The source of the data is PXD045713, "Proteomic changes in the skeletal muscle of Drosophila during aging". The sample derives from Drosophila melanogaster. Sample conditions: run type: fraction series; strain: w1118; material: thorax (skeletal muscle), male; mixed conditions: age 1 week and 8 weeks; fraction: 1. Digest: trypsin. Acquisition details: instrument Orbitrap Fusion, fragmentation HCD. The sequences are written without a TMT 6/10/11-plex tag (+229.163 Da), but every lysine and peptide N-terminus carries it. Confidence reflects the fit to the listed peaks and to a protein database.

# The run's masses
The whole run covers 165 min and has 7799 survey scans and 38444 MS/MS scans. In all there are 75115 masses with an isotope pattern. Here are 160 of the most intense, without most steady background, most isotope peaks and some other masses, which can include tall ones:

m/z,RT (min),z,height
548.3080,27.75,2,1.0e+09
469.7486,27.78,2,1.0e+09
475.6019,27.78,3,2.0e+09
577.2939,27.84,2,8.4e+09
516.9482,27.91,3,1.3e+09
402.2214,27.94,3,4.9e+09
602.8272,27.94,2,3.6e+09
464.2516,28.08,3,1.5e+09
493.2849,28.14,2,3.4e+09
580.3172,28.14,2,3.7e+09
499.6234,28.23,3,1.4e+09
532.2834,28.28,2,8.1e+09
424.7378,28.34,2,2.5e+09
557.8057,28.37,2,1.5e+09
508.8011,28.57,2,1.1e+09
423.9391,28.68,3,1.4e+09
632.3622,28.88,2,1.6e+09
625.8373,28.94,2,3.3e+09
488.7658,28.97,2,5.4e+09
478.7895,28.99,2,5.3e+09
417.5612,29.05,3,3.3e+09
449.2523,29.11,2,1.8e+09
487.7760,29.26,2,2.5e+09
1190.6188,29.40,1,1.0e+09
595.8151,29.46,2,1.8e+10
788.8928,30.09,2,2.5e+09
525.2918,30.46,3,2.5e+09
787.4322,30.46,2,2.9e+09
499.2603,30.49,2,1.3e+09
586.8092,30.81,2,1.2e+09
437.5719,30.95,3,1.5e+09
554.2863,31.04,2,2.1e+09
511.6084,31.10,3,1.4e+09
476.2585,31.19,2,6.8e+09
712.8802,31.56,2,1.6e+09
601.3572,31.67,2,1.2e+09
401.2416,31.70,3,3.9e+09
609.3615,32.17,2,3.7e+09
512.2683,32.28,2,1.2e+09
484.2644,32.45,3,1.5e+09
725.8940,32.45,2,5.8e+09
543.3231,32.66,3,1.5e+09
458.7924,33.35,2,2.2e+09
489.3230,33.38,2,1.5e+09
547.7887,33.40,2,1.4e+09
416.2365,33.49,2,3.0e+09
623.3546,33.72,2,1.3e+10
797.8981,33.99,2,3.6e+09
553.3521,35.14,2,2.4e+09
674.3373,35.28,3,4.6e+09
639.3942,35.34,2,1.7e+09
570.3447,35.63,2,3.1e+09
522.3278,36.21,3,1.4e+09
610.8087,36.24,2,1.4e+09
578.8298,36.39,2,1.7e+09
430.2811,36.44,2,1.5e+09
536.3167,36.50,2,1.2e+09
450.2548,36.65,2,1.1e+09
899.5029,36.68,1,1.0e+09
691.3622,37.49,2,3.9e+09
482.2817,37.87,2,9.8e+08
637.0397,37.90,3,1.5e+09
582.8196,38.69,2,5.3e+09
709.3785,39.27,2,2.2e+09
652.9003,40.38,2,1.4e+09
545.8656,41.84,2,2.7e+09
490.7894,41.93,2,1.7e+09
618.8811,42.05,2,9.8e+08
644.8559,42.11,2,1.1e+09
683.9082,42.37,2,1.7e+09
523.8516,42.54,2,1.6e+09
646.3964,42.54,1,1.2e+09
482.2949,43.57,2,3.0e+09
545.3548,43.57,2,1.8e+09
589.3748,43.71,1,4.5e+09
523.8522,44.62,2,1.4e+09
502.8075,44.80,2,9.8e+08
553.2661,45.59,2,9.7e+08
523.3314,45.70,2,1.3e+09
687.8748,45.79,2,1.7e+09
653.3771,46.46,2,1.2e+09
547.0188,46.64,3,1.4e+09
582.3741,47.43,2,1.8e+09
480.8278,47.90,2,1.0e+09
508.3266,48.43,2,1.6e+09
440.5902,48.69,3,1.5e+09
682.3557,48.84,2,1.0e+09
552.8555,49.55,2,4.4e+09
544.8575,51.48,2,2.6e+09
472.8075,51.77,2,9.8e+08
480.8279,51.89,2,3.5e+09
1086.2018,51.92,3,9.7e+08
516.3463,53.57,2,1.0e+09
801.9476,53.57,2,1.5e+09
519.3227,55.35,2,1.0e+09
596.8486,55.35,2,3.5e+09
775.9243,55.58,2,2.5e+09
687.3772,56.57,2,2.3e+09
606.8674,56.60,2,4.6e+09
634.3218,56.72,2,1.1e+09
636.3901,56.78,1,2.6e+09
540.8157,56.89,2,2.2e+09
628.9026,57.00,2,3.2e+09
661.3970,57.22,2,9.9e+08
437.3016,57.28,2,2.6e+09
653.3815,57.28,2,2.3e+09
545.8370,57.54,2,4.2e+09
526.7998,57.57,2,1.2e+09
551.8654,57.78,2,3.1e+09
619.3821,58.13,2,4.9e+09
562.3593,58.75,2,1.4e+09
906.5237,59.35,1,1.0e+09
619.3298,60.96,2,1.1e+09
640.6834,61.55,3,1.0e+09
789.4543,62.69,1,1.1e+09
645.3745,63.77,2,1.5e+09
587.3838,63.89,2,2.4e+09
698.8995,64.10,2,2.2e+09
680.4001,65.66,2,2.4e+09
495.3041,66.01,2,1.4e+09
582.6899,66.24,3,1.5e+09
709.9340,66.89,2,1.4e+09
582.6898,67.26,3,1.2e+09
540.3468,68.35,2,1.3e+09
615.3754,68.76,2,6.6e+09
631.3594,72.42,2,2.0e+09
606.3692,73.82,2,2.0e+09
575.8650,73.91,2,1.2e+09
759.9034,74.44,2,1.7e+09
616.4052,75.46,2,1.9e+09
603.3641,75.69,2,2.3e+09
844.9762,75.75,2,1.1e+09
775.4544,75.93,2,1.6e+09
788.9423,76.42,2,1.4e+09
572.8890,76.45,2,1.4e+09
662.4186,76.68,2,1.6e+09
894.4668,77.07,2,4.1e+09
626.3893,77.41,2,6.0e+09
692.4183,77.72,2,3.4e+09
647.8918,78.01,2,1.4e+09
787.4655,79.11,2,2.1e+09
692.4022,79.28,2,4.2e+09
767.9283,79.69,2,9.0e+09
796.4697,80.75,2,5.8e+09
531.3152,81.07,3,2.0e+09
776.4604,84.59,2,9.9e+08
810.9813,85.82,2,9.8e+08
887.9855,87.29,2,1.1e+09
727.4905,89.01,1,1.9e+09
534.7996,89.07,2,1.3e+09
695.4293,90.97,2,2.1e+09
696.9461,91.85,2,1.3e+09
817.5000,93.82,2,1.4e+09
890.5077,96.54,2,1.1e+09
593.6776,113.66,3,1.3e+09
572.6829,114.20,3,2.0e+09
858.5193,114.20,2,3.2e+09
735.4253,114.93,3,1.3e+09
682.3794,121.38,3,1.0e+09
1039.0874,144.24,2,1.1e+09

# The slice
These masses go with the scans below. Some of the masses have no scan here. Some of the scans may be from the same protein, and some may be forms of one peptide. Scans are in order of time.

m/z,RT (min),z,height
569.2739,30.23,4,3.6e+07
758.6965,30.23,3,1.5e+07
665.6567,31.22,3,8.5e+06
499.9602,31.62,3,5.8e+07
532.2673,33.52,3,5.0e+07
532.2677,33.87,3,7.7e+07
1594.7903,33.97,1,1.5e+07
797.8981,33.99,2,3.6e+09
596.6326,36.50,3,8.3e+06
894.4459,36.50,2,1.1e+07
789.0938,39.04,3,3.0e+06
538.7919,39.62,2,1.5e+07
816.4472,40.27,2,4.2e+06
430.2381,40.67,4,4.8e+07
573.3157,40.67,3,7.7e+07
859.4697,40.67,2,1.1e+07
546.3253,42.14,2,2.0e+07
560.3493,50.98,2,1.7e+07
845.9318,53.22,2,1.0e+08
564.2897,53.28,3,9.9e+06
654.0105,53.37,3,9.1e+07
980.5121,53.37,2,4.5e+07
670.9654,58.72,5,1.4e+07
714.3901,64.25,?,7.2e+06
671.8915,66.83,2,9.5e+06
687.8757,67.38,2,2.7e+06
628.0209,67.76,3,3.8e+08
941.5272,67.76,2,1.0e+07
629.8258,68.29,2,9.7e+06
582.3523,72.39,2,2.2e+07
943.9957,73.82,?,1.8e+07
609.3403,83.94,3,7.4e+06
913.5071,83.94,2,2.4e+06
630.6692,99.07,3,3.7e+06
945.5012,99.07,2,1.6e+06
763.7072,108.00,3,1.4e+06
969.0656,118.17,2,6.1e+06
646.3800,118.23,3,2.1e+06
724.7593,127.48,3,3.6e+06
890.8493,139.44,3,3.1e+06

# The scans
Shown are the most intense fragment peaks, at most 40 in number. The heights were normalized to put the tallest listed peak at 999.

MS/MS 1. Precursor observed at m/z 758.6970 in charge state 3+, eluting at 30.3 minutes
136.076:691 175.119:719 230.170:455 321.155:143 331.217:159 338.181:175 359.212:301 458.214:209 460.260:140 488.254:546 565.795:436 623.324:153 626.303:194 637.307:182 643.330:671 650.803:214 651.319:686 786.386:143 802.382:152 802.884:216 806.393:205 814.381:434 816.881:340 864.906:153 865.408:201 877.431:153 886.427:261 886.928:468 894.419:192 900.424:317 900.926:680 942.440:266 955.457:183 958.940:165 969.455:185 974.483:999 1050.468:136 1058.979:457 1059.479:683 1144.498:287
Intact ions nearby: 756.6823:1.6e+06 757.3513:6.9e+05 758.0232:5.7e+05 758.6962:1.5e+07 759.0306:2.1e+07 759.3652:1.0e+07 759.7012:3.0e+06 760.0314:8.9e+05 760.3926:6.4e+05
What each peak is:
  136.076 immonium Y
  175.119 y1
  230.170 intact tag
  321.155 y2-NH3
  331.217 a1
  338.181 y2
  359.212 b1
  458.214 y3-NH3
  460.260 a2
  488.254 b2
  565.795 y9^2
  623.324 a3
  626.303 y5-NH3
  637.307 int. PAYPAH
  643.330 y5
  650.803 b8^2
  651.319 b3
  786.386 a4
  806.393 y6
  814.381 b4
  864.906 b12^2
  865.408 b12^2 isotope
  877.431 y7
  900.424 b13^2
  900.926 b13^2 isotope
  942.440 b5
  974.483 y8
  1144.498 b7
Possible identities:
  EEYYQSDRPAYPAHYR (0.99)
From: GH13848p (anon-WO0140519.252, Q95U18)

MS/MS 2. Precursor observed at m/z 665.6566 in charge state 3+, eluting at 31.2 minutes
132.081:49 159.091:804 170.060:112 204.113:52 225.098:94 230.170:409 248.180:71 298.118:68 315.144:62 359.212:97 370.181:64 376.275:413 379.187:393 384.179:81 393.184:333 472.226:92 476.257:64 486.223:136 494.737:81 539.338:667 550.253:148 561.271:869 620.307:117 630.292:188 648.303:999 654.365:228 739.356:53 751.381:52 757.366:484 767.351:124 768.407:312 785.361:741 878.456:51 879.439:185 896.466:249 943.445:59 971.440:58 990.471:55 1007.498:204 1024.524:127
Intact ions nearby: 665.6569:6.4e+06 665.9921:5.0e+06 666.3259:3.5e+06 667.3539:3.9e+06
What each peak is:
  159.091 immonium W
  225.098 int. SH
  230.170 intact tag
  315.144 int. WQ
  359.212 b1
  376.275 y1
  384.179 b5-H2O^2
  393.184 b5^2
  486.223 b6^2
  539.338 y2
  550.253 b7^2
  561.271 b3
  620.307 a4
  630.292 b4-H2O
  648.303 b4
  654.365 y3
  751.381 y4-NH3
  757.366 a5
  767.351 b5-H2O
  768.407 y4
  785.361 b5
  878.456 y5-H2O
  879.439 y5-NH3
  896.466 y5
  943.445 a6
  971.440 b6
  1007.498 y6-NH3
  1024.524 y6
Possible identities:
  ESDSHWQQNDYK (0.99)
From: Sulfite oxidase, mitochondrial (shop, Q9VWP4)

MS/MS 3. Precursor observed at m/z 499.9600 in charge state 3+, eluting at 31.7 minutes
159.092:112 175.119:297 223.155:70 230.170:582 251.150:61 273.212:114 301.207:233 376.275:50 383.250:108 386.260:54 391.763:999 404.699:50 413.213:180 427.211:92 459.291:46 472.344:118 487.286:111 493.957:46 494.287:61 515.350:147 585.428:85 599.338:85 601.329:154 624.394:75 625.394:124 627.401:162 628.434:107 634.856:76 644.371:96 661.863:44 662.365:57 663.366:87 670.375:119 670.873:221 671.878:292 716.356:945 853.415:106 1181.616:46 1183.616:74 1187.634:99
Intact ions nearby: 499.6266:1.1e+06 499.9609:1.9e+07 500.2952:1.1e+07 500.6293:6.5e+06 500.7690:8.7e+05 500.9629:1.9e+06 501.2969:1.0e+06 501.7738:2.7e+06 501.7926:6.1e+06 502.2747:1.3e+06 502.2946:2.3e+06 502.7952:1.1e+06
What each peak is:
  159.092 immonium W
  175.119 y1
  223.155 int. HL-CO
  230.170 intact tag
  251.150 int. HL
  273.212 a1
  301.207 b1
  383.250 y4-NH3^2
  391.763 y4^2
  427.211 b5^2
  459.291 a2
  487.286 b2
  493.957 precursor-H2O^3
  494.287 precursor-NH3^3
  515.350 y2-NH3
  599.338 y7^2
  601.329 b3
  628.434 y3-NH3
  716.356 b4
  853.415 b5
Possible identities:
  AWNDHLKR (0.99)
From: Mf5 protein (Mf, Q9VFC7)

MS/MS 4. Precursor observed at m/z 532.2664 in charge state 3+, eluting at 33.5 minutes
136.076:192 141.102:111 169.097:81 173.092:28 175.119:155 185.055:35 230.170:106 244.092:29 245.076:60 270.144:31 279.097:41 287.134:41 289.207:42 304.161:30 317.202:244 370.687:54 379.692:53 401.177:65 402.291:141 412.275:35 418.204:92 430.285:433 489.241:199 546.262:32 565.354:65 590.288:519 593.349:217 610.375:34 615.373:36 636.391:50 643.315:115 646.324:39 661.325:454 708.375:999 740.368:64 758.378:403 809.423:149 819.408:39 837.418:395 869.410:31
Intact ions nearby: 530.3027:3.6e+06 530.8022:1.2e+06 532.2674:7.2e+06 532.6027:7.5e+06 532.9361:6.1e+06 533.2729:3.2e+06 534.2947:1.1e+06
What each peak is:
  136.076 immonium Y
  141.102 int. PA-CO
  169.097 int. PA
  173.092 int. AT
  175.119 y1
  230.170 intact tag
  244.092 int. NE
  245.076 int. DE
  270.144 int. PAT
  279.097 int. YD
  287.134 y2-NH3
  289.207 a1
  304.161 y2
  317.202 b1
  370.687 y7-H2O^2
  379.692 y7^2
  401.177 y3-NH3
  402.291 a2
  412.275 b2-H2O
  418.204 y3
  430.285 b2
  489.241 y4
  565.354 a3
  590.288 y5
  593.349 b3
  643.315 y6-H2O
  661.325 y6
  708.375 b4
  740.368 y7-H2O
  758.378 y7
  809.423 a5
  819.408 b5-H2O
  837.418 b5
  869.410 y8-H2O
Possible identities:
  SIYDEPATANER (0.99)
From: Mf5 protein (Mf, Q9VFC7)

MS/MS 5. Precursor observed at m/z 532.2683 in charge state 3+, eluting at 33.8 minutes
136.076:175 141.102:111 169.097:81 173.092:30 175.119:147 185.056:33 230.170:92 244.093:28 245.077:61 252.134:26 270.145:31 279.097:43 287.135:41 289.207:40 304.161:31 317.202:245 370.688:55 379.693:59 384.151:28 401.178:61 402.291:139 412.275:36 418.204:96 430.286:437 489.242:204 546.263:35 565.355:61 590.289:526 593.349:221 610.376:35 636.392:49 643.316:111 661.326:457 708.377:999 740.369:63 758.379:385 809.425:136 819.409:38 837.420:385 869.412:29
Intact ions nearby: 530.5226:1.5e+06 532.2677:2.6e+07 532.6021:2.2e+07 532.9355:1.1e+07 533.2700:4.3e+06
Same precursor as scan 4 and at about the same time. Shared peaks include scan 4's y1, y2, y3, y4, y5, y6, y7 and y7^2.
What each peak is:
  136.076 immonium Y
  141.102 int. PA-CO
  169.097 int. PA
  173.092 int. AT
  175.119 y1
  230.170 intact tag
  244.093 int. NE
  245.077 int. DE
  252.134 int. PAT-H2O
  270.145 int. PAT
  279.097 int. YD
  287.135 y2-NH3
  289.207 a1
  304.161 y2
  317.202 b1
  370.688 y7-H2O^2
  379.693 y7^2
  401.178 y3-NH3
  402.291 a2
  412.275 b2-H2O
  418.204 y3
  430.286 b2
  489.242 y4
  565.355 a3
  590.289 y5
  593.349 b3
  643.316 y6-H2O
  661.326 y6
  708.377 b4
  740.369 y7-H2O
  758.379 y7
  809.425 a5
  819.409 b5-H2O
  837.420 b5
  869.412 y8-H2O
Possible identities:
  SIYDEPATANER (0.99)
From: Mf5 protein (Mf, Q9VFC7)

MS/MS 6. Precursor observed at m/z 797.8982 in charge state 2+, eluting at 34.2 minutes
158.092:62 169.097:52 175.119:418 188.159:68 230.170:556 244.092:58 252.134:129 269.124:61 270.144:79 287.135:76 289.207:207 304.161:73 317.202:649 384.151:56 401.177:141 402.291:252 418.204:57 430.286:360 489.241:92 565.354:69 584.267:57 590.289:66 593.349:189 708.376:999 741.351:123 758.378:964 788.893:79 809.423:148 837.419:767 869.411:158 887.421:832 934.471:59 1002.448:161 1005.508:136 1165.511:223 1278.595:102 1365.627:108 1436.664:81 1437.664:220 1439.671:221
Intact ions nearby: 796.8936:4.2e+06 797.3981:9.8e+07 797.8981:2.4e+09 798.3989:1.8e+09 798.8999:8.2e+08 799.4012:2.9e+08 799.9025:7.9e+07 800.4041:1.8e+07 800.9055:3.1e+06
The same neutral mass as scan 5, in a different charge state and at about the same time. Shared peaks include that scan's b4, b5, y1, y2, y3, y4, y5 and y7.
What each peak is:
  158.092 y1-NH3
  169.097 int. PA
  175.119 y1
  230.170 intact tag
  244.092 int. NE
  252.134 int. PAT-H2O
  270.144 int. PAT
  287.135 y2-NH3
  289.207 a1
  304.161 y2
  317.202 b1
  401.177 y3-NH3
  402.291 a2
  418.204 y3
  430.286 b2
  489.241 y4
  565.354 a3
  584.267 int. PATANE
  590.289 y5
  593.349 b3
  708.376 b4
  741.351 y7-NH3
  758.378 y7
  788.893 precursor-H2O^2
  809.423 a5
  837.419 b5
  869.411 y8-H2O
  887.421 y8
  934.471 b6
  1002.448 y9
  1005.508 b7
  1165.511 y10
  1278.595 y11
Possible identities:
  SIYDEPATANER (0.99)
From: Mf5 protein (Mf, Q9VFC7)

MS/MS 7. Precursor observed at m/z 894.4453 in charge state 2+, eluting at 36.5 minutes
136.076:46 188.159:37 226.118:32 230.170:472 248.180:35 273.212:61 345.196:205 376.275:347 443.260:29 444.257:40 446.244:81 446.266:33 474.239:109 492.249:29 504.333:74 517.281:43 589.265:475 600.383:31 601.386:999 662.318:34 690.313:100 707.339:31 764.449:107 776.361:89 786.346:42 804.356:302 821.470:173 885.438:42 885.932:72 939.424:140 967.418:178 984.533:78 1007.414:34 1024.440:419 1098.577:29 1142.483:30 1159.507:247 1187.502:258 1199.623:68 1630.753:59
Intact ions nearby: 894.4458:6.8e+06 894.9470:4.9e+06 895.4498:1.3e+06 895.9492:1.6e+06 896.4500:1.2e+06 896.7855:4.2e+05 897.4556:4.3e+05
What each peak is:
  136.076 immonium Y
  226.118 int. PQ
  230.170 intact tag
  345.196 b1
  376.275 y1
  446.244 a2
  474.239 b2
  504.333 y2
  589.265 b3
  601.386 y3
  662.318 a4
  690.313 b4
  764.449 y4
  776.361 a5
  786.346 b5-H2O
  804.356 b5
  821.470 y5
  885.438 precursor-H2O^2
  885.932 precursor-NH3^2
  939.424 a6
  967.418 b6
  984.533 y6
  1007.414 b7-NH3
  1024.440 b7
  1098.577 y7
  1159.507 a8
  1187.502 b8
  1199.623 y8
Possible identities:
  DEDTNYGYPQK (0.99)
From: Small ribosomal subunit protein RACK1 (Rack1, O18640)

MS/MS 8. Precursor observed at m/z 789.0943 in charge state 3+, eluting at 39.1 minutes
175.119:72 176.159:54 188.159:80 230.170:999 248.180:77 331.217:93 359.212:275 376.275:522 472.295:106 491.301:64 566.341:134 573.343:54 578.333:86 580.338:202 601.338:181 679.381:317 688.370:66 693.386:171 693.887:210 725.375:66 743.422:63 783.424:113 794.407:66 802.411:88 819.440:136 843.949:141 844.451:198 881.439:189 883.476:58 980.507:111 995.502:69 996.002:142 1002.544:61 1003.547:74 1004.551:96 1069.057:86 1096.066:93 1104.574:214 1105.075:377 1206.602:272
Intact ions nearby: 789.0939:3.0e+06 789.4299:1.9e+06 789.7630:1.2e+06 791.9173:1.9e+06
What each peak is:
  230.170 intact tag
  331.217 a1
  359.212 b1
  376.275 y1
  472.295 b2
  491.301 y2
  573.343 a3
  578.333 y3
  580.338 b6^2
  601.338 b3
  679.381 y4
  688.370 b4
  693.386 b8^2
  693.887 b8^2 isotope
  783.424 precursor-NH3^3
  794.407 y5
  802.411 b5
  843.949 b11^2
  844.451 b11^2 isotope
  881.439 y6
  980.507 y7
  995.502 b14^2
  996.002 b14^2 isotope
  1206.602 y9
Possible identities:
  ELESNKPEVSDTSDK (0.99)
From: RE13191p (CG13730, Q8SY16)

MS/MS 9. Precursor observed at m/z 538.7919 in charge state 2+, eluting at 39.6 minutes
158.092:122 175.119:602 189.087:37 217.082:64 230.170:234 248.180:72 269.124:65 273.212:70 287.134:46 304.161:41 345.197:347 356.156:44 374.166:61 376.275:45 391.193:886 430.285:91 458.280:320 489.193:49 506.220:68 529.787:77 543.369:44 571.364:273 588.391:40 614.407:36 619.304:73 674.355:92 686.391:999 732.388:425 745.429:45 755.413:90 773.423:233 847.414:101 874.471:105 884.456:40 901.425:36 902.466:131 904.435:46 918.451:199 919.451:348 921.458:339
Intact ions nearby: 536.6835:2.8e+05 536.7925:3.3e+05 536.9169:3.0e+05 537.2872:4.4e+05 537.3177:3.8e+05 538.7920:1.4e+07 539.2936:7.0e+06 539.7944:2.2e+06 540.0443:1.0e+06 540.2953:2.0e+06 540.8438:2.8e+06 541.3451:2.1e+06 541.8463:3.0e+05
What each peak is:
  158.092 y1-NH3
  175.119 y1
  189.087 int. SE-CO
  217.082 int. SE
  230.170 intact tag
  287.134 y2-NH3
  304.161 y2
  345.197 b1
  374.166 y3-NH3
  391.193 y3
  430.285 a2
  458.280 b2
  489.193 y4-NH3
  506.220 y4
  529.787 precursor-H2O^2
  543.369 a3
  571.364 b3
  619.304 y5
  686.391 b4
  732.388 y6
  745.429 a5
  755.413 b5-H2O
  773.423 b5
  874.471 a6
  884.456 b6-H2O
  902.466 b6
Possible identities:
  DLLDSER (0.98)
From: Rho-type guanine nucleotide exchange factor, isoform F (RtGEF, A8DZ19)

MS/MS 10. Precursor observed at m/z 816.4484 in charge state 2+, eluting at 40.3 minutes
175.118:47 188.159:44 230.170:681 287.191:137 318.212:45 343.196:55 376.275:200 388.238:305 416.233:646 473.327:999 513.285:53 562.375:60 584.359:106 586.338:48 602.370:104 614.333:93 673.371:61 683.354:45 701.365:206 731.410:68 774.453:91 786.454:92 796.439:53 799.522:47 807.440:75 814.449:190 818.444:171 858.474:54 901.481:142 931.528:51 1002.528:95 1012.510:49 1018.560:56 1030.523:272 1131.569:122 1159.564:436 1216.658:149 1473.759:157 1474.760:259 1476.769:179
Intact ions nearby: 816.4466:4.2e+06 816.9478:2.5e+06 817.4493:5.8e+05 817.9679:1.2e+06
What each peak is:
  230.170 intact tag
  287.191 b1
  376.275 y1
  388.238 a2
  416.233 b2
  473.327 y2
  513.285 b3
  584.359 y3-H2O
  586.338 a4
  602.370 y3
  614.333 b4
  673.371 a5
  683.354 b5-H2O
  701.365 b5
  731.410 y4
  786.454 a6
  796.439 b6-H2O
  807.440 precursor-H2O^2
  814.449 b6
  818.444 y5
  901.481 b7
  931.528 y6
  1002.528 a8
  1012.510 b8-H2O
  1018.560 y7
  1030.523 b8
  1131.569 a9
  1159.564 b9
  1216.658 y9
Possible identities:
  GEPTSLSEEPK (0.99)
From: GH08937p (ND-24, Q7JYN2)

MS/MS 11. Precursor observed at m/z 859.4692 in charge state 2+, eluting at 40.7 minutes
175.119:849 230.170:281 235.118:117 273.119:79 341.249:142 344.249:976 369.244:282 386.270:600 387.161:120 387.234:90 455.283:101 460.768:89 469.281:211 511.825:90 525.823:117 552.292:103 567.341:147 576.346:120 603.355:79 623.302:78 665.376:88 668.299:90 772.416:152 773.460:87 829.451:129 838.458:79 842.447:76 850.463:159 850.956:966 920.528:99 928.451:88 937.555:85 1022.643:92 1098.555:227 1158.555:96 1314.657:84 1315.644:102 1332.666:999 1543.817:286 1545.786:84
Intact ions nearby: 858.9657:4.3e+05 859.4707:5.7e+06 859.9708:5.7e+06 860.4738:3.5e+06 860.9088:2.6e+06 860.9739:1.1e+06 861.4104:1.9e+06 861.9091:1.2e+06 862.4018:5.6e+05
What each peak is:
  175.119 y1
  230.170 intact tag
  235.118 int. PH
  273.119 y2-NH3
  386.270 b1
  387.161 y3-NH3
  460.768 b6-NH3^2
  469.281 b6^2
  525.823 b7^2
  552.292 int. PHGLF
  567.341 b8-H2O^2
  576.346 b8^2
  603.355 b3-NH3
  665.376 int. PHGLFI
  668.299 y5
  772.416 b11^2
  773.460 b5-NH3
  850.463 precursor-H2O^2
  850.956 precursor-NH3^2
  920.528 b6-NH3
  928.451 y7
  937.555 b6
  1098.555 y9
  1314.657 y11-H2O
  1315.644 y11-NH3
  1332.666 y11
  1543.817 b11
Possible identities:
  RPHGLFITYNDR (0.99)
From: Malic enzyme (Men-b, E1JIZ4)

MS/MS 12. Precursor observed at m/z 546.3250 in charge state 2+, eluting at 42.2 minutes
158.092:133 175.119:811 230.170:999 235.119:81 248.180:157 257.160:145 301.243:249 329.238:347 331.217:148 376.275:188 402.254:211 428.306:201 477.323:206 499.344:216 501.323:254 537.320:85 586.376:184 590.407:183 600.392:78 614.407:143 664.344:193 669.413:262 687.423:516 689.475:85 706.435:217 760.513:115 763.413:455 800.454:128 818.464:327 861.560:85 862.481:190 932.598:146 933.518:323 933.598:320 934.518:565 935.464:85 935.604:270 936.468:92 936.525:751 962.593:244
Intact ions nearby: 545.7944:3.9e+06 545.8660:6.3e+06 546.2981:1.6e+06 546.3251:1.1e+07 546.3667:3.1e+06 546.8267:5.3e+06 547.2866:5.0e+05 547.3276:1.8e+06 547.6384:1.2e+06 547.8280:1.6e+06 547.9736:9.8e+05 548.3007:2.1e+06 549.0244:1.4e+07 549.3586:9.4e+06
What each peak is:
  158.092 y1-NH3
  175.119 y1
  230.170 intact tag
  257.160 y2-NH3
  301.243 a1
  329.238 b1
  428.306 b2
  499.344 b3
  537.320 precursor-H2O^2
  586.376 b4
  664.344 y6
  669.413 b5-H2O
  687.423 b5
  763.413 y7
  800.454 b6-H2O
  818.464 b6
Possible identities:
  VVASTMVR (0.99)
From: Serine/threonine-protein phosphatase Pgam5, mitochondrial (Pgam5, O46084)

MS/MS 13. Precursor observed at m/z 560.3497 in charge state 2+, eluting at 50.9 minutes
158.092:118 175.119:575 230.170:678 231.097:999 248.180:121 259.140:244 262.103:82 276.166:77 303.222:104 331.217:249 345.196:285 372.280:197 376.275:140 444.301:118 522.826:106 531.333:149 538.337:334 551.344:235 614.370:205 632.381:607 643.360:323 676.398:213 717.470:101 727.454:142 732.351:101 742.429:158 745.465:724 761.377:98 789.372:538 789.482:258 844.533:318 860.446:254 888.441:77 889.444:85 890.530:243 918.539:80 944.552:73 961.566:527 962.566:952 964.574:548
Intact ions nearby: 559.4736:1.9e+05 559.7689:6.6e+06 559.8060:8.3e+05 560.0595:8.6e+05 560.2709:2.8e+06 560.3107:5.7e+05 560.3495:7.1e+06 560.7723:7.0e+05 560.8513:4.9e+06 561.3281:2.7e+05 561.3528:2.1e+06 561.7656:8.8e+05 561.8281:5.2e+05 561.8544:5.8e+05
What each peak is:
  158.092 y1-NH3
  175.119 y1
  230.170 intact tag
  259.140 y2-NH3
  276.166 y2
  303.222 a1
  331.217 b1
  444.301 b2
  531.333 b3
  551.344 precursor-H2O^2
  614.370 b4-H2O
  632.381 b4
  676.398 y6
  717.470 a5
  727.454 b5-H2O
  745.465 b5
  789.482 y7
  844.533 b6
Possible identities:
  TISTLVTR (0.99)
From: FI17836p1 (Dmel\CG17111, Q9VCR4)

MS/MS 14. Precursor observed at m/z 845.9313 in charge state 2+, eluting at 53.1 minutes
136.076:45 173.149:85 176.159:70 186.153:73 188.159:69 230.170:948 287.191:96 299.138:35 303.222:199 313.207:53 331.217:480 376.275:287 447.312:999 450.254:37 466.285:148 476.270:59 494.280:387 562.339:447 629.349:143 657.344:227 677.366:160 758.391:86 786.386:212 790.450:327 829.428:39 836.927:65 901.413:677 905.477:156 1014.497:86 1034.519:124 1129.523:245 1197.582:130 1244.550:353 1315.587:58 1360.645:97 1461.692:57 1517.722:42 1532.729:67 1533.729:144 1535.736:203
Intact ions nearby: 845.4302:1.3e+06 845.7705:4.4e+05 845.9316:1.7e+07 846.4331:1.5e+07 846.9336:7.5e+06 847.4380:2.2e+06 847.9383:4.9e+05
What each peak is:
  136.076 immonium Y
  230.170 intact tag
  303.222 a1
  331.217 b1
  376.275 y1
  447.312 y2
  466.285 a2
  476.270 b2-H2O
  494.280 b2
  562.339 y3
  629.349 a3
  657.344 b3
  677.366 y4
  758.391 a4
  786.386 b4
  790.450 y5
  836.927 precursor-H2O^2
  901.413 b5
  905.477 y6
  1014.497 b6
  1034.519 y7
  1129.523 b7
  1197.582 y8
  1244.550 b8
  1315.587 b9
  1360.645 y9
Possible identities:
  TYYEDLDDAK (0.99)
From: Snustorr, isoform A (snu, Q9VAU1)

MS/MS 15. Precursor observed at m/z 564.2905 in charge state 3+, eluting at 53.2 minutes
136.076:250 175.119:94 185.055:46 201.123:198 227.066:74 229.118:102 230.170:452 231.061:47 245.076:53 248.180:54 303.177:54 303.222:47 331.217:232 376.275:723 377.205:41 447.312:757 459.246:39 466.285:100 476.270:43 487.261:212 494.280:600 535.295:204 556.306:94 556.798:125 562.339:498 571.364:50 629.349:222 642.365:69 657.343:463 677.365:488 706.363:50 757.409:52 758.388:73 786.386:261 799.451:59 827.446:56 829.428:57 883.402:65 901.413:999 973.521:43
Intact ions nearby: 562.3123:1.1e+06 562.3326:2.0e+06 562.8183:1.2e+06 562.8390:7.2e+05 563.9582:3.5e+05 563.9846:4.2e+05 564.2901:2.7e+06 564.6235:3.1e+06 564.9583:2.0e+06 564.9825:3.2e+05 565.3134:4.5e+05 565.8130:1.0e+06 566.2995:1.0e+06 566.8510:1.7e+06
The same neutral mass as scan 14, at another charge and at about the same time. Recurring here: that scan's b2, b3, b4, b5, y1, y2, y3 and y4.
What each peak is:
  136.076 immonium Y
  201.123 int. DL-CO
  227.066 int. ED-H2O
  229.118 int. DL
  230.170 intact tag
  231.061 int. DD
  245.076 int. ED
  303.222 a1
  331.217 b1
  376.275 y1
  447.312 y2
  466.285 a2
  476.270 b2-H2O
  494.280 b2
  562.339 y3
  629.349 a3
  657.343 b3
  677.365 y4
  758.388 a4
  786.386 b4
  883.402 b5-H2O
  901.413 b5
Possible identities:
  TYYEDLDDAK (0.99)
From: Snustorr, isoform A (snu, Q9VAU1)

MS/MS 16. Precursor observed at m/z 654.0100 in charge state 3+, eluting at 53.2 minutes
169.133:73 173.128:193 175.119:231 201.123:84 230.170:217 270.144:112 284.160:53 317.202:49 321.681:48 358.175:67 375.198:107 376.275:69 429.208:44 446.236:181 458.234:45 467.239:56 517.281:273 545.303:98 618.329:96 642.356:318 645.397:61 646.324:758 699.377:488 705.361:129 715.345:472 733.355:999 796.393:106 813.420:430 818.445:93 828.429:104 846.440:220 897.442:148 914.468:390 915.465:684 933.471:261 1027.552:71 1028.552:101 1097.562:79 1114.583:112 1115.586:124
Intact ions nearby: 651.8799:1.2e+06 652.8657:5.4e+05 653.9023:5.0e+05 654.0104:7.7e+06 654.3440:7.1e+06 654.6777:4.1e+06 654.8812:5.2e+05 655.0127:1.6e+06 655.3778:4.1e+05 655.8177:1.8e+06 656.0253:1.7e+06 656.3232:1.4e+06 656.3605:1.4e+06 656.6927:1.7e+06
What each peak is:
  173.128 int. SI-CO
  175.119 y1
  201.123 int. SI
  230.170 intact tag
  317.202 b1
  321.681 y6^2
  358.175 y3-NH3
  375.198 y3
  429.208 y4-NH3
  446.236 y4
  517.281 b3
  545.303 y5
  618.329 a4
  642.356 y6
  646.324 b4
  699.377 y7
  705.361 a5
  715.345 b5-H2O
  733.355 b5
  796.393 y8-NH3
  813.420 y8
  818.445 a6
  828.429 b6-H2O
  846.440 b6
  897.442 y9-NH3
  914.468 y9
  915.465 b7-H2O
  933.471 b7
  1027.552 y10
  1028.552 b8-H2O
  1097.562 y11-NH3
  1114.583 y11
  1115.586 y11 isotope
Possible identities:
  SEAESISLTNGPVAAER (0.99)
From: Serine protease inhibitor 42Dd (Spn42Dd, Q7YTY6)

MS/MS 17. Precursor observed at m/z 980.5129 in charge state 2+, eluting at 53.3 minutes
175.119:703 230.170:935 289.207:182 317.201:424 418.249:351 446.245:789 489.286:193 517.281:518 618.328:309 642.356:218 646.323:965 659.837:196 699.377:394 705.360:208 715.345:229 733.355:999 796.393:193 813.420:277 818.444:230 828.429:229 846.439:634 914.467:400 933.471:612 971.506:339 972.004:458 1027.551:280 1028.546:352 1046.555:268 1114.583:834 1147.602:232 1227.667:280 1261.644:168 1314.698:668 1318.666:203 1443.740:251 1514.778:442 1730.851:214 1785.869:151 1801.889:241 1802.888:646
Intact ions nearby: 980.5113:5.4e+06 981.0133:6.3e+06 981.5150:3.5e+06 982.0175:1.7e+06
Same neutral mass as scan 16, in a different charge state and at about the same time. Recurring here: that scan's b7, y1, y6, y7, y8, y9, y10 and y11.
What each peak is:
  175.119 y1
  230.170 intact tag
  289.207 a1
  317.201 b1
  418.249 a2
  446.245 b2
  489.286 a3
  517.281 b3
  618.328 a4
  642.356 y6
  646.323 b4
  699.377 y7
  705.360 a5
  715.345 b5-H2O
  733.355 b5
  796.393 y8-NH3
  813.420 y8
  818.444 a6
  828.429 b6-H2O
  846.439 b6
  914.467 y9
  933.471 b7
  971.506 precursor-H2O^2
  972.004 precursor-NH3^2
  1027.551 y10
  1028.546 b8-H2O
  1046.555 b8
  1114.583 y11
  1147.602 b9
  1227.667 y12
  1261.644 b10
  1314.698 y13
  1318.666 b11
  1443.740 y14
  1514.778 b13
Possible identities:
  SEAESISLTNGPVAAER (0.99)
From: Serine protease inhibitor 42Dd (Spn42Dd, Q7YTY6)

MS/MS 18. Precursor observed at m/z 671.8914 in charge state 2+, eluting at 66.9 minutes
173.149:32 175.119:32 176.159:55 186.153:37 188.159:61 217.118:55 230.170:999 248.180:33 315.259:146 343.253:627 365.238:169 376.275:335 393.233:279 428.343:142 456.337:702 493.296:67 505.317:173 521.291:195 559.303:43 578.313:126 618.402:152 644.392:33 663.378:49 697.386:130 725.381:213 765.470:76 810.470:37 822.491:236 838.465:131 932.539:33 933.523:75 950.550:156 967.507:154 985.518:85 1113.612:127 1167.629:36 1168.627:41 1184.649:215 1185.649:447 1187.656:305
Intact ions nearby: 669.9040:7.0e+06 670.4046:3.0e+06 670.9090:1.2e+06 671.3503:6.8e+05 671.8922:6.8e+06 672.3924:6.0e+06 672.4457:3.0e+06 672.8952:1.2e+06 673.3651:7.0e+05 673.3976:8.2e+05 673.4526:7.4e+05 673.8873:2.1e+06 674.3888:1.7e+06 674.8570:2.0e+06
What each peak is:
  230.170 intact tag
  365.238 a1
  376.275 y1
  393.233 b1
  493.296 a2
  505.317 y2
  521.291 b2
  578.313 b3
  618.402 y3
  663.378 precursor-NH3^2
  697.386 a4
  725.381 b4
  765.470 y4
  810.470 a5
  822.491 y5
  838.465 b5
  932.539 y6-H2O
  933.523 y6-NH3
  950.550 y6
  967.507 b6
Possible identities:
  YQGFLEK (0.99)
From: MIP16046p (Cip4-RB, D5SHU5)

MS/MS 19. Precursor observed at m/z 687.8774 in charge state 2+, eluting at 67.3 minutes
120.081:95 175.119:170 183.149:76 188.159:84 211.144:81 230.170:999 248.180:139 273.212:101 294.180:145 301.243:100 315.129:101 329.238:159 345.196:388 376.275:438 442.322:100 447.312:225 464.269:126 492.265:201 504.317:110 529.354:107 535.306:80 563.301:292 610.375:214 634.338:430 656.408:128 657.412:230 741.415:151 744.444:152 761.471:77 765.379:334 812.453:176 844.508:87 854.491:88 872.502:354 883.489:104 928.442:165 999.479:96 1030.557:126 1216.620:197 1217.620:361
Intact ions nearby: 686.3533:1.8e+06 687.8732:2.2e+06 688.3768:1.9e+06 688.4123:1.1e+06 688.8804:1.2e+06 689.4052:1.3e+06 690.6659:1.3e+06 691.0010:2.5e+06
What each peak is:
  120.081 immonium F
  230.170 intact tag
  345.196 b1
  376.275 y1
  447.312 y2
  464.269 a2
  492.265 b2
  535.306 a3
  563.301 b3
  610.375 y3
  634.338 b4
  741.415 y4
  765.379 b5
  812.453 y5
  883.489 y6
  928.442 b6
  999.479 b7
  1030.557 y7
Possible identities:
  DFAAMYAK (0.99)
From: Ribosome assembly protein 1 (CG10162, Q9VV61)

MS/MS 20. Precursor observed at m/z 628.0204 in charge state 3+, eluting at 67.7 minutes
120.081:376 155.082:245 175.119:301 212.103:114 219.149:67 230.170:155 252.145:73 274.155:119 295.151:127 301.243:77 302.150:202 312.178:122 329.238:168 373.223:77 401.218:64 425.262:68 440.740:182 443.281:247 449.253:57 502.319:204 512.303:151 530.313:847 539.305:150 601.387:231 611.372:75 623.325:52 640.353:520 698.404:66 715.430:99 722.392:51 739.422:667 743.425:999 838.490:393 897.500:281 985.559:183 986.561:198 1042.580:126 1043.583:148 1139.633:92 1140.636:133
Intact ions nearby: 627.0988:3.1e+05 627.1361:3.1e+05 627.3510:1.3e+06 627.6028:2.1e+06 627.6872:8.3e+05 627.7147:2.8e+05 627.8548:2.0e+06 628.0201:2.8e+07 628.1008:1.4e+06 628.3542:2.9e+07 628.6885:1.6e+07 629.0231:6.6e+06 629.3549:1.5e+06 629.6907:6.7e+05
What each peak is:
  120.081 immonium F
  155.082 int. PG
  175.119 y1
  212.103 int. NP
  230.170 intact tag
  295.151 y2-NH3
  301.243 a1
  302.150 int. PGF
  312.178 y2
  329.238 b1
  401.218 int. PGFV
  425.262 y3
  443.281 b2
  502.319 a3
  512.303 b3-H2O
  530.313 b3
  539.305 y4
  611.372 b4-H2O
  623.325 y5-NH3
  640.353 y5
  715.430 a5
  722.392 y6-NH3
  739.422 y6
  743.425 b5
  838.490 y7
  897.500 b7
  985.559 y8
  986.561 y8 isotope
  1042.580 y9
  1043.583 y9 isotope
  1139.633 y10
Possible identities:
  VNSVNPGFVVTNIHR (0.99)
From: RH05486p (CG3699, Q5BII6)

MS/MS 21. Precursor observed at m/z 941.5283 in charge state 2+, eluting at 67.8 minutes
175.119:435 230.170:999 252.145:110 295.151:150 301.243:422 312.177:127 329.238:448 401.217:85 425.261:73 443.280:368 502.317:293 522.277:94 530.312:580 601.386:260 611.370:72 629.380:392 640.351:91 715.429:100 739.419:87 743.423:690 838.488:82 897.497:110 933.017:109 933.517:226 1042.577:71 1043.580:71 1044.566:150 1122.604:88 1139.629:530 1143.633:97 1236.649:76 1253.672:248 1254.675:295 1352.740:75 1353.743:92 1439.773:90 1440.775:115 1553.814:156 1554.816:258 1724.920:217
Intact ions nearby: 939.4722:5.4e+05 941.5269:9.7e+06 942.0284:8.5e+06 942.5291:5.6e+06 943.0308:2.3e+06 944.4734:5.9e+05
The same neutral mass as scan 20, in a different charge state and at about the same time. The peaks in common include scan 20's y1, y2, y3, y5, y6, y7, y9 and y10.
What each peak is:
  175.119 y1
  230.170 intact tag
  295.151 y2-NH3
  301.243 a1
  312.177 y2
  329.238 b1
  401.217 int. PGFV
  425.261 y3
  443.280 b2
  502.317 a3
  522.277 y4-NH3
  530.312 b3
  601.386 a4
  611.370 b4-H2O
  629.380 b4
  640.351 y5
  715.429 a5
  739.419 y6
  743.423 b5
  838.488 y7
  897.497 b7
  933.017 precursor-NH3^2
  933.517 precursor-NH3^2 isotope
  1042.577 y9
  1043.580 y9 isotope
  1044.566 b8
  1122.604 y10-NH3
  1139.629 y10
  1143.633 b9
  1236.649 y11-NH3
  1253.672 y11
  1254.675 y11 isotope
  1352.740 y12
  1353.743 y12 isotope
  1439.773 y13
  1440.775 b12-NH3
  1553.814 y14
  1554.816 y14 isotope
Possible identities:
  VNSVNPGFVVTNIHR (0.99)
From: RH05486p (CG3699, Q5BII6)

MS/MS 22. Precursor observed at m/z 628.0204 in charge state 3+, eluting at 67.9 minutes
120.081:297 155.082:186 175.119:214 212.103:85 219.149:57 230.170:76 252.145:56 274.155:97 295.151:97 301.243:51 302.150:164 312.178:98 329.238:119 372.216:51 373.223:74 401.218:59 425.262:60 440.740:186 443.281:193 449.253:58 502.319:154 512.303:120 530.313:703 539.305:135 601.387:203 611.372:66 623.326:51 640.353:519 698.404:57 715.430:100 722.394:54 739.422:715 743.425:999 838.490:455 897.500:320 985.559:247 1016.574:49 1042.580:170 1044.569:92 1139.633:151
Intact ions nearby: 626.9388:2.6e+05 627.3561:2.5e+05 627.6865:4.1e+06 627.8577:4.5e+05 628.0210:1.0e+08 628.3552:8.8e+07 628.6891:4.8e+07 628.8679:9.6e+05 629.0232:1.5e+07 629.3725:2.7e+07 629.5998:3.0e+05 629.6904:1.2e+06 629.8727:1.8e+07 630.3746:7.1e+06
Same precursor as scan 20 and at about the same time. Recurring here: scan 20's y3, y4, y5, y6, y7, y8, y9 and y10.
What each peak is:
  120.081 immonium F
  155.082 int. PG
  175.119 y1
  212.103 int. NP
  230.170 intact tag
  295.151 y2-NH3
  301.243 a1
  302.150 int. PGF
  312.178 y2
  329.238 b1
  401.218 int. PGFV
  425.262 y3
  443.281 b2
  502.319 a3
  512.303 b3-H2O
  530.313 b3
  539.305 y4
  611.372 b4-H2O
  623.326 y5-NH3
  640.353 y5
  715.430 a5
  722.394 y6-NH3
  739.422 y6
  743.425 b5
  838.490 y7
  897.500 b7
  985.559 y8
  1016.574 a8
  1042.580 y9
  1044.569 b8
  1139.633 y10
Possible identities:
  VNSVNPGFVVTNIHR (0.99)
From: RH05486p (CG3699, Q5BII6)

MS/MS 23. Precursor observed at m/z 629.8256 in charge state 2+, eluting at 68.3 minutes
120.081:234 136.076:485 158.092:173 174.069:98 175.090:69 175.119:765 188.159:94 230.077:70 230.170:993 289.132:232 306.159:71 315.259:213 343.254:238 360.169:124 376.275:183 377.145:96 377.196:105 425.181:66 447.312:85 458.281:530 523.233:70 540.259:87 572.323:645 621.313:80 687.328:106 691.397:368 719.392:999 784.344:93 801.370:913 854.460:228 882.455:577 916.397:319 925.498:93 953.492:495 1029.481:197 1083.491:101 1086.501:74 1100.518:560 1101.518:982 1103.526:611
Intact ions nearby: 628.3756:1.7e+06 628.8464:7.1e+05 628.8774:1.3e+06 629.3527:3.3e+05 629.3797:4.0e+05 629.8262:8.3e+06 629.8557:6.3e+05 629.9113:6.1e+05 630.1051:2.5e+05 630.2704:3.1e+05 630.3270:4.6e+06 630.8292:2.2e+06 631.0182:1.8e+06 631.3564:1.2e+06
What each peak is:
  120.081 immonium F
  136.076 immonium Y
  158.092 y1-NH3
  175.119 y1
  230.077 int. DN
  230.170 intact tag
  289.132 y2-NH3
  306.159 y2
  315.259 a1
  343.254 b1
  360.169 y3-NH3
  377.145 int. DNF
  377.196 y3
  425.181 int. NFY
  458.281 b2
  523.233 y4-NH3
  540.259 y4
  572.323 b3
  621.313 precursor-NH3^2
  687.328 y5
  691.397 a4
  719.392 b4
  784.344 y6-NH3
  801.370 y6
  854.460 a5
  882.455 b5
  916.397 y7
  925.498 a6
  953.492 b6
Possible identities:
  LDNFYAMR (0.99)
From: RE39480p (CG12926, Q8SXZ7)

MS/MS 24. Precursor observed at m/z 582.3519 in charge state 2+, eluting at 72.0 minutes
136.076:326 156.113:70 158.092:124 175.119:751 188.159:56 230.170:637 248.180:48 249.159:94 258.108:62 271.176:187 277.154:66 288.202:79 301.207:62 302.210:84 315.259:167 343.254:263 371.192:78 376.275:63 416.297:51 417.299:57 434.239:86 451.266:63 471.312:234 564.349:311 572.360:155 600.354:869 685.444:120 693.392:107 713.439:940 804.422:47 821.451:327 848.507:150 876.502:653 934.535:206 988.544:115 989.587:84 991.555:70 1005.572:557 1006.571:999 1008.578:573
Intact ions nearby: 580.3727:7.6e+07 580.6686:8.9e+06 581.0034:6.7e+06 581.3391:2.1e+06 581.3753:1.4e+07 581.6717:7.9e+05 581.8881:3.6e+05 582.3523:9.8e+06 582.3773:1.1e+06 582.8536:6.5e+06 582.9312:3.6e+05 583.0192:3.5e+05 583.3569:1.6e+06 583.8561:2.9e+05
What each peak is:
  136.076 immonium Y
  158.092 y1-NH3
  175.119 y1
  230.170 intact tag
  249.159 int. LY-CO
  258.108 int. QE
  271.176 y2-NH3
  277.154 int. LY
  288.202 y2
  315.259 a1
  343.254 b1
  371.192 int. QEL
  434.239 y3-NH3
  451.266 y3
  471.312 b2
  564.349 y4
  572.360 a3
  600.354 b3
  685.444 a4
  693.392 y5
  713.439 b4
  804.422 y6-NH3
  821.451 y6
  848.507 a5
  876.502 b5
  989.587 b6
Possible identities:
  LQELYLR (0.60)
  LQEIYLR (0.20)
  LQELYIR (0.20)
From: GH13848p (anon-WO0140519.252, Q95U18)

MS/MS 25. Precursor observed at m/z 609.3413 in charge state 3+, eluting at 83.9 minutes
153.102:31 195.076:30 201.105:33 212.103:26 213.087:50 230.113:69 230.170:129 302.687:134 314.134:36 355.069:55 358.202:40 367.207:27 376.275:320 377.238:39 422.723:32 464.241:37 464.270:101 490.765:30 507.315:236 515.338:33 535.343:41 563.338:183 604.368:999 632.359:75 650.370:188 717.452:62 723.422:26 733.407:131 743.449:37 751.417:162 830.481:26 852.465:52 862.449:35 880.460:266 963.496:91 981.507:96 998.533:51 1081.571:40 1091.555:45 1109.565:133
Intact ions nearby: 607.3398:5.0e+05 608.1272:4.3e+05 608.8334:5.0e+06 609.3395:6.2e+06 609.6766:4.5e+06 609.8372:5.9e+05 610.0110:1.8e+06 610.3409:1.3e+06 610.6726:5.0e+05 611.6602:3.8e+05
What each peak is:
  212.103 int. TQ-H2O
  230.113 int. TQ
  230.170 intact tag
  302.687 y3^2
  376.275 y1
  377.238 b1
  464.270 b2
  507.315 y2
  535.343 a3
  563.338 b3
  604.368 y3
  632.359 b4-H2O
  650.370 b4
  717.452 y4
  723.422 a5
  733.407 b5-H2O
  751.417 b5
  852.465 a6
  862.449 b6-H2O
  880.460 b6
  963.496 b7-H2O
  981.507 b7
  1081.571 a8
  1091.555 b8-H2O
  1109.565 b8
Possible identities:
  FSVSTETQIPMK (0.99)
From: Probable cytochrome P450 6a23 (Cyp6a23, Q9V771)

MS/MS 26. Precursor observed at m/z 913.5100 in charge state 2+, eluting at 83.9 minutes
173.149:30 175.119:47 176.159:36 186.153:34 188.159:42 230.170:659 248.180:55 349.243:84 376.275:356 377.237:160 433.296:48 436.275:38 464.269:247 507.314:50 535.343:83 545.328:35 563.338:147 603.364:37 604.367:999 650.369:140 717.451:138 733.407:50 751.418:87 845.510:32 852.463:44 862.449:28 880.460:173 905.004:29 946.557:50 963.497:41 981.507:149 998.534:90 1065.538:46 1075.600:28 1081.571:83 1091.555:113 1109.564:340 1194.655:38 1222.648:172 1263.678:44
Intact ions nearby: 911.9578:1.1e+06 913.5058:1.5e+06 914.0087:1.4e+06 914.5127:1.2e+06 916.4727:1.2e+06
The same neutral mass as scan 25, in a different charge state and at about the same time. The peaks in common include scan 25's b5, b6, b7, b8, y1, y2, y3 and y4.
What each peak is:
  230.170 intact tag
  349.243 a1
  376.275 y1
  377.237 b1
  436.275 a2
  464.269 b2
  507.314 y2
  535.343 a3
  545.328 b3-H2O
  563.338 b3
  604.367 y3
  650.369 b4
  717.451 y4
  733.407 b5-H2O
  751.418 b5
  845.510 y5
  852.463 a6
  862.449 b6-H2O
  880.460 b6
  946.557 y6
  963.497 b7-H2O
  981.507 b7
  1075.600 y7
  1081.571 a8
  1091.555 b8-H2O
  1109.564 b8
  1194.655 a9
  1222.648 b9
  1263.678 y9
Possible identities:
  FSVSTETQIPMK (0.99)
From: Probable cytochrome P450 6a23 (Cyp6a23, Q9V771)

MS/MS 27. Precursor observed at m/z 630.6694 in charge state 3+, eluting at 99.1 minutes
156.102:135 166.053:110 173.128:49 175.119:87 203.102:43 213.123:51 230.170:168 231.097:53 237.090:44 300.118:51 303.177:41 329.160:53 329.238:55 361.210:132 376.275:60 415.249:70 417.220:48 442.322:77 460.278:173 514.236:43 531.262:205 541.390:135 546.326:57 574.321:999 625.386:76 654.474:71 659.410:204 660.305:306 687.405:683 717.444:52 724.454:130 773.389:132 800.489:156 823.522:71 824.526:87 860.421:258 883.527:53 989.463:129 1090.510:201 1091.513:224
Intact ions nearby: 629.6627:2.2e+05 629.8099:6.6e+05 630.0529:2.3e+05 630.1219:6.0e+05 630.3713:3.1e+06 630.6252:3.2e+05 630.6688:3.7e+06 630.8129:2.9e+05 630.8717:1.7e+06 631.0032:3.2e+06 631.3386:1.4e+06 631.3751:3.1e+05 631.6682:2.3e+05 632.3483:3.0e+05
What each peak is:
  175.119 y1
  203.102 int. TE-CO
  230.170 intact tag
  231.097 int. TE
  303.177 y2
  361.210 b1
  417.220 y3
  460.278 b2
  514.236 y4-NH3
  531.262 y4
  546.326 a3
  574.321 b3
  659.410 a4
  660.305 y5
  687.405 b4
  773.389 y6
  800.489 b5
  860.421 y7
  883.527 b6-H2O
  989.463 y8
  1090.510 y9
  1091.513 y9 isotope
Possible identities:
  MVNILTESLENNQR (0.99)
From: CTTNBP2 N-terminal-like protein (Naus, Q8SX68)

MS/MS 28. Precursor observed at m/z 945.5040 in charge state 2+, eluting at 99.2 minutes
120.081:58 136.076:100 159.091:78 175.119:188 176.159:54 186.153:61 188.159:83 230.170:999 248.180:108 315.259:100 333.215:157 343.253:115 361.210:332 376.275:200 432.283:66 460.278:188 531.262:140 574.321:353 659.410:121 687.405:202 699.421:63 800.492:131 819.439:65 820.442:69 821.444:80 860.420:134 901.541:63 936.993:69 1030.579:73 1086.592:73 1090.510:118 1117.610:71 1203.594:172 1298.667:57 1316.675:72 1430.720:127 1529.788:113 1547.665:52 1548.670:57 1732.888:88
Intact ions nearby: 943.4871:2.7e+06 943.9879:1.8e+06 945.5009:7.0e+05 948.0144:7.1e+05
Same neutral mass as scan 27, at another charge and at about the same time. The peaks in common include that scan's b2, b3, b4, b5, y1, y4, y7 and y9.
What each peak is:
  175.119 y1
  230.170 intact tag
  333.215 a1
  361.210 b1
  432.283 a2
  460.278 b2
  531.262 y4
  574.321 b3
  659.410 a4
  687.405 b4
  800.492 b5
  860.420 y7
  901.541 b6
  936.993 precursor-NH3^2
  1030.579 b7
  1090.510 y9
  1117.610 b8
  1203.594 y10
  1298.667 y11-H2O
  1316.675 y11
  1430.720 y12
  1529.788 y13
Possible identities:
  MVNILTESLENNQR (0.99)
From: CTTNBP2 N-terminal-like protein (Naus, Q8SX68)

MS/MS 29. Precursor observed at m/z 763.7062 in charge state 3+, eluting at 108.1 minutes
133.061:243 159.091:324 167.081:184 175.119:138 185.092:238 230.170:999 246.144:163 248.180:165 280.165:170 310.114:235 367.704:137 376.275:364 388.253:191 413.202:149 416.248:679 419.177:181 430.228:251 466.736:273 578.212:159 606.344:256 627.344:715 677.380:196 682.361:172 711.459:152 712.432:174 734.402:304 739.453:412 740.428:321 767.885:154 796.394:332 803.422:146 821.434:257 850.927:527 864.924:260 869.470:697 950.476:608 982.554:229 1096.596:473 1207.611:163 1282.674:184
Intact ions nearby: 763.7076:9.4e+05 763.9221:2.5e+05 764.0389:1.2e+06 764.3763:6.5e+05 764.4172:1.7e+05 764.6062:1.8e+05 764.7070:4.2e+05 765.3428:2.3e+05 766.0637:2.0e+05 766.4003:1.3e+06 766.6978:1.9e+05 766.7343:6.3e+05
What each peak is:
  133.061 y1
  159.091 immonium W
  167.081 int. PS-H2O
  185.092 int. PS
  230.170 intact tag
  246.144 y2
  310.114 int. HDG
  388.253 a1
  413.202 y4-NH3
  416.248 b1
  430.228 y4
  627.344 b3
  712.432 a4
  740.428 b4
  767.885 b10^2
  796.394 b11^2
  864.924 b12^2
  869.470 b5
  982.554 b6
  1096.596 b7
  1282.674 b8
Possible identities:
  WPNIEINWHDGHMPSLN (0.99)
From: Ubiquitin carboxyl-terminal hydrolase MINDY-3 homolog (mindy3, Q9VWN5)

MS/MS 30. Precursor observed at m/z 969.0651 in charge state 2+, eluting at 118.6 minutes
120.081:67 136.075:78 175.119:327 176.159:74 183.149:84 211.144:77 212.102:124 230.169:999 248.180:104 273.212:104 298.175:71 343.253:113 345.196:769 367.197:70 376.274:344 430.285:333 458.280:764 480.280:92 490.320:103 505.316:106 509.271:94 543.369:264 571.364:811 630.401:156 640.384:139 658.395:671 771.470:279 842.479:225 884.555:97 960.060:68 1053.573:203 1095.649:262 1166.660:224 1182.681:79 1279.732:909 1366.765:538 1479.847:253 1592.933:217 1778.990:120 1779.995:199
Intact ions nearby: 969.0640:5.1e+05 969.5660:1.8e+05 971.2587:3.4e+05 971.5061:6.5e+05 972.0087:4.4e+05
What each peak is:
  175.119 y1
  183.149 int. LP-CO
  211.144 int. LP
  212.102 int. PN
  230.169 intact tag
  298.175 int. LSP
  345.196 b1
  430.285 a2
  458.280 b2
  509.271 int. PSPNL
  543.369 a3
  571.364 b3
  630.401 a4
  658.395 b4
  771.470 y7
  842.479 b6
  884.555 y8
  960.060 precursor-H2O^2
  1053.573 b8
  1095.649 y10
  1166.660 b9
  1182.681 y11
  1279.732 y12
  1366.765 y13
  1479.847 y14
  1592.933 y15
Possible identities:
  DLLSPSPNLPISSIVR (0.99)
From: Mf5 protein (Mf, Q9VFC7)

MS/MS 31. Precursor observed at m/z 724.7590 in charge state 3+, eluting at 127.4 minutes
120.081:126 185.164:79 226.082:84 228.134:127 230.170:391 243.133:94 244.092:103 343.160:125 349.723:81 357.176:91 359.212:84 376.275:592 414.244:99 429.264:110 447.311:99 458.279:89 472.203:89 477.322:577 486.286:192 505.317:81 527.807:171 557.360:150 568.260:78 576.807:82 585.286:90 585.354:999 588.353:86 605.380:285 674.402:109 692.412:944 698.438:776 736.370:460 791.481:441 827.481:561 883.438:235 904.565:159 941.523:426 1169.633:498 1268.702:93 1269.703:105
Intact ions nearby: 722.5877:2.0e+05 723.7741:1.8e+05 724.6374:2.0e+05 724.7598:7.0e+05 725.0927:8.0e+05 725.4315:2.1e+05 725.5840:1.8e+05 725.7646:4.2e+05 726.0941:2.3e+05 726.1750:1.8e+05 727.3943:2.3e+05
What each peak is:
  226.082 int. EN-H2O
  228.134 int. NL
  230.170 intact tag
  243.133 int. LE
  244.092 int. EN
  343.160 int. NLD
  357.176 int. LEN
  376.275 y1
  429.264 b2
  472.203 int. ENLD
  477.322 y2
  486.286 b3
  557.360 a4
  585.354 b4
  588.353 y3-NH3
  605.380 y3
  674.402 y4-H2O
  692.412 y4
  698.438 b5
  791.481 y5
  827.481 b6
  904.565 y6
  941.523 b7
  1169.633 b9
  1268.702 b10
  1269.703 b10 isotope
Possible identities:
  AQGVLENLDVLVSQTK (0.99)
From: Signal recognition particle subunit SRP68 (Srp68, Q9VSS2)

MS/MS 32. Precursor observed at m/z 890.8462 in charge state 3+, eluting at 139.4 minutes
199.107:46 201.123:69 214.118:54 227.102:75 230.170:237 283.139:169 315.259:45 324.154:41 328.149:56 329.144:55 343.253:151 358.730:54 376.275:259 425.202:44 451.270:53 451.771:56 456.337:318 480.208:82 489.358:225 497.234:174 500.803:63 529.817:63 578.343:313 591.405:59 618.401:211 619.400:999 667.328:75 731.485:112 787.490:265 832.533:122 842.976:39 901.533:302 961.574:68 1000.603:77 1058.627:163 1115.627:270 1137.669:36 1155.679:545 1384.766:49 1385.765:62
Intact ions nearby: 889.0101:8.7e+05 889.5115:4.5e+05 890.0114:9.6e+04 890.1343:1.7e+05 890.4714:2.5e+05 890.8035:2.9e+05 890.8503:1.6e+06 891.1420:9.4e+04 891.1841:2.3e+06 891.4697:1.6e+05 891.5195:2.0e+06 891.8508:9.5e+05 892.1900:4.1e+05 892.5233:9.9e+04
What each peak is:
  199.107 int. PE-CO
  201.123 int. LS
  214.118 int. NV
  227.102 int. PE
  230.170 intact tag
  283.139 int. PAN
  315.259 a1
  324.154 int. PPE
  328.149 int. PET
  329.144 int. NVD
  343.253 b1
  376.275 y1
  425.202 int. PPET
  456.337 b2
  489.358 y2
  497.234 int. PANVD
  529.817 y7^2
  578.343 y8^2
  591.405 a3
  618.401 y3
  619.400 b3
  667.328 int. PPETLE
  731.485 y4
  787.490 b5
  832.533 y5
  901.533 b6
  961.574 y6
  1000.603 b7
  1058.627 y7
  1115.627 b8
  1137.669 y8-H2O
  1155.679 y8
  1384.766 b11-H2O
  1385.765 b11-H2O isotope
Possible identities:
  LLYPANVDLSSLPPETLELK (0.99)
From: Ribosome assembly protein 1 (CG10162, Q9VV61)

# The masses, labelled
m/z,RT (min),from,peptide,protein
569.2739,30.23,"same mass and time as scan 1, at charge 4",EEYYQSDRPAYPAHYR,GH13848p (Q95U18)
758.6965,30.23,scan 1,EEYYQSDRPAYPAHYR,GH13848p (Q95U18)
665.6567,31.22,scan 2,ESDSHWQQNDYK,shop
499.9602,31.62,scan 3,AWNDHLKR,Mf5 protein (Q9VFC7)
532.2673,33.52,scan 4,SIYDEPATANER,Mf5 protein (Q9VFC7)
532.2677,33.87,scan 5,SIYDEPATANER,Mf5 protein (Q9VFC7)
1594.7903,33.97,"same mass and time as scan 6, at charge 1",SIYDEPATANER,Mf5 protein (Q9VFC7)
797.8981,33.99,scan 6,SIYDEPATANER,Mf5 protein (Q9VFC7)
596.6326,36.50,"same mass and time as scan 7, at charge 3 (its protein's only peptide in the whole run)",DEDTNYGYPQK,Rack1 (rests on one peptide)
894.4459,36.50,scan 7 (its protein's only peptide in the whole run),DEDTNYGYPQK,Rack1 (rests on one peptide)
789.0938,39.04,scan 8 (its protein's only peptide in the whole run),ELESNKPEVSDTSDK,RE13191p (Q8SY16) (rests on one peptide)
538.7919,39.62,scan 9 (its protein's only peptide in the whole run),DLLDSER,RtGEF (rests on one peptide)
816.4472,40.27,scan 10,GEPTSLSEEPK,ND-24
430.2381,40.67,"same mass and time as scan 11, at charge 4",RPHGLFITYNDR,Men-b
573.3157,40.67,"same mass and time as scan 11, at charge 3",RPHGLFITYNDR,Men-b
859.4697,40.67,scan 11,RPHGLFITYNDR,Men-b
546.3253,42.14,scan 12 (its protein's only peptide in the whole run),VVASTMVR,Pgam5 (rests on one peptide)
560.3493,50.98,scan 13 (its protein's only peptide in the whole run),TISTLVTR,FI17836p1 (Q9VCR4) (rests on one peptide)
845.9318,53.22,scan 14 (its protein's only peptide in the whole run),TYYEDLDDAK,snu (rests on one peptide)
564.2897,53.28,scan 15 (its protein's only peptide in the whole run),TYYEDLDDAK,snu (rests on one peptide)
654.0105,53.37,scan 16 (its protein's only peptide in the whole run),SEAESISLTNGPVAAER,Spn42Dd (rests on one peptide)
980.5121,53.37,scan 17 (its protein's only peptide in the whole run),SEAESISLTNGPVAAER,Spn42Dd (rests on one peptide)
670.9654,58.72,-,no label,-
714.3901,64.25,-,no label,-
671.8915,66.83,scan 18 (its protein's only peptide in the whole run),YQGFLEK,Cip4-RB (rests on one peptide)
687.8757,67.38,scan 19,DFAAMYAK,Ribosome assembly protein 1 (Q9VV61)
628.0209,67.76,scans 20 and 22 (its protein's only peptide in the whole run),VNSVNPGFVVTNIHR,RH05486p (Q5BII6) (rests on one peptide)
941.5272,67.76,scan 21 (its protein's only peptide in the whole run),VNSVNPGFVVTNIHR,RH05486p (Q5BII6) (rests on one peptide)
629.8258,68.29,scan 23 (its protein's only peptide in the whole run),LDNFYAMR,RE39480p (Q8SXZ7) (rests on one peptide)
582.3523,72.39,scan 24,LQELYLR (I or L uncertain),GH13848p (Q95U18)
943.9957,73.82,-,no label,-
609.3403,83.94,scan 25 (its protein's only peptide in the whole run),FSVSTETQIPMK,Cyp6a23 (rests on one peptide)
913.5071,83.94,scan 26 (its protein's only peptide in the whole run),FSVSTETQIPMK,Cyp6a23 (rests on one peptide)
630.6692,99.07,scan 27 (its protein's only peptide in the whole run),MVNILTESLENNQR,Naus (rests on one peptide)
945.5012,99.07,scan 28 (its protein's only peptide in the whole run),MVNILTESLENNQR,Naus (rests on one peptide)
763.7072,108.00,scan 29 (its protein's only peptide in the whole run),WPNIEINWHDGHMPSLN,mindy3 (rests on one peptide)
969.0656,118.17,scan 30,DLLSPSPNLPISSIVR,Mf5 protein (Q9VFC7)
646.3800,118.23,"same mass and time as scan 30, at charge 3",DLLSPSPNLPISSIVR,Mf5 protein (Q9VFC7)
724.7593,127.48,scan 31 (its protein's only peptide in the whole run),AQGVLENLDVLVSQTK,Srp68 (rests on one peptide)
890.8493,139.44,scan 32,LLYPANVDLSSLPPETLELK,Ribosome assembly protein 1 (Q9VV61)

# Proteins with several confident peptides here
- Scans 1 and 24: 2 peptides of GH13848p (anon-WO0140519.252, Q95U18). These scans cover residues 100-106 and 241-256 of its 389 residues.
- Scans 3, 4, 5, 6 and 30: 3 peptides of Mf5 protein (Mf, Q9VFC7). These scans cover residues 58-69, 110-117 and 294-309 of its 365 residues.
- Scans 19 and 32: 2 peptides of Ribosome assembly protein 1 (CG10162, Q9VV61). These scans cover residues 238-245 and 369-388 of its 1033 residues.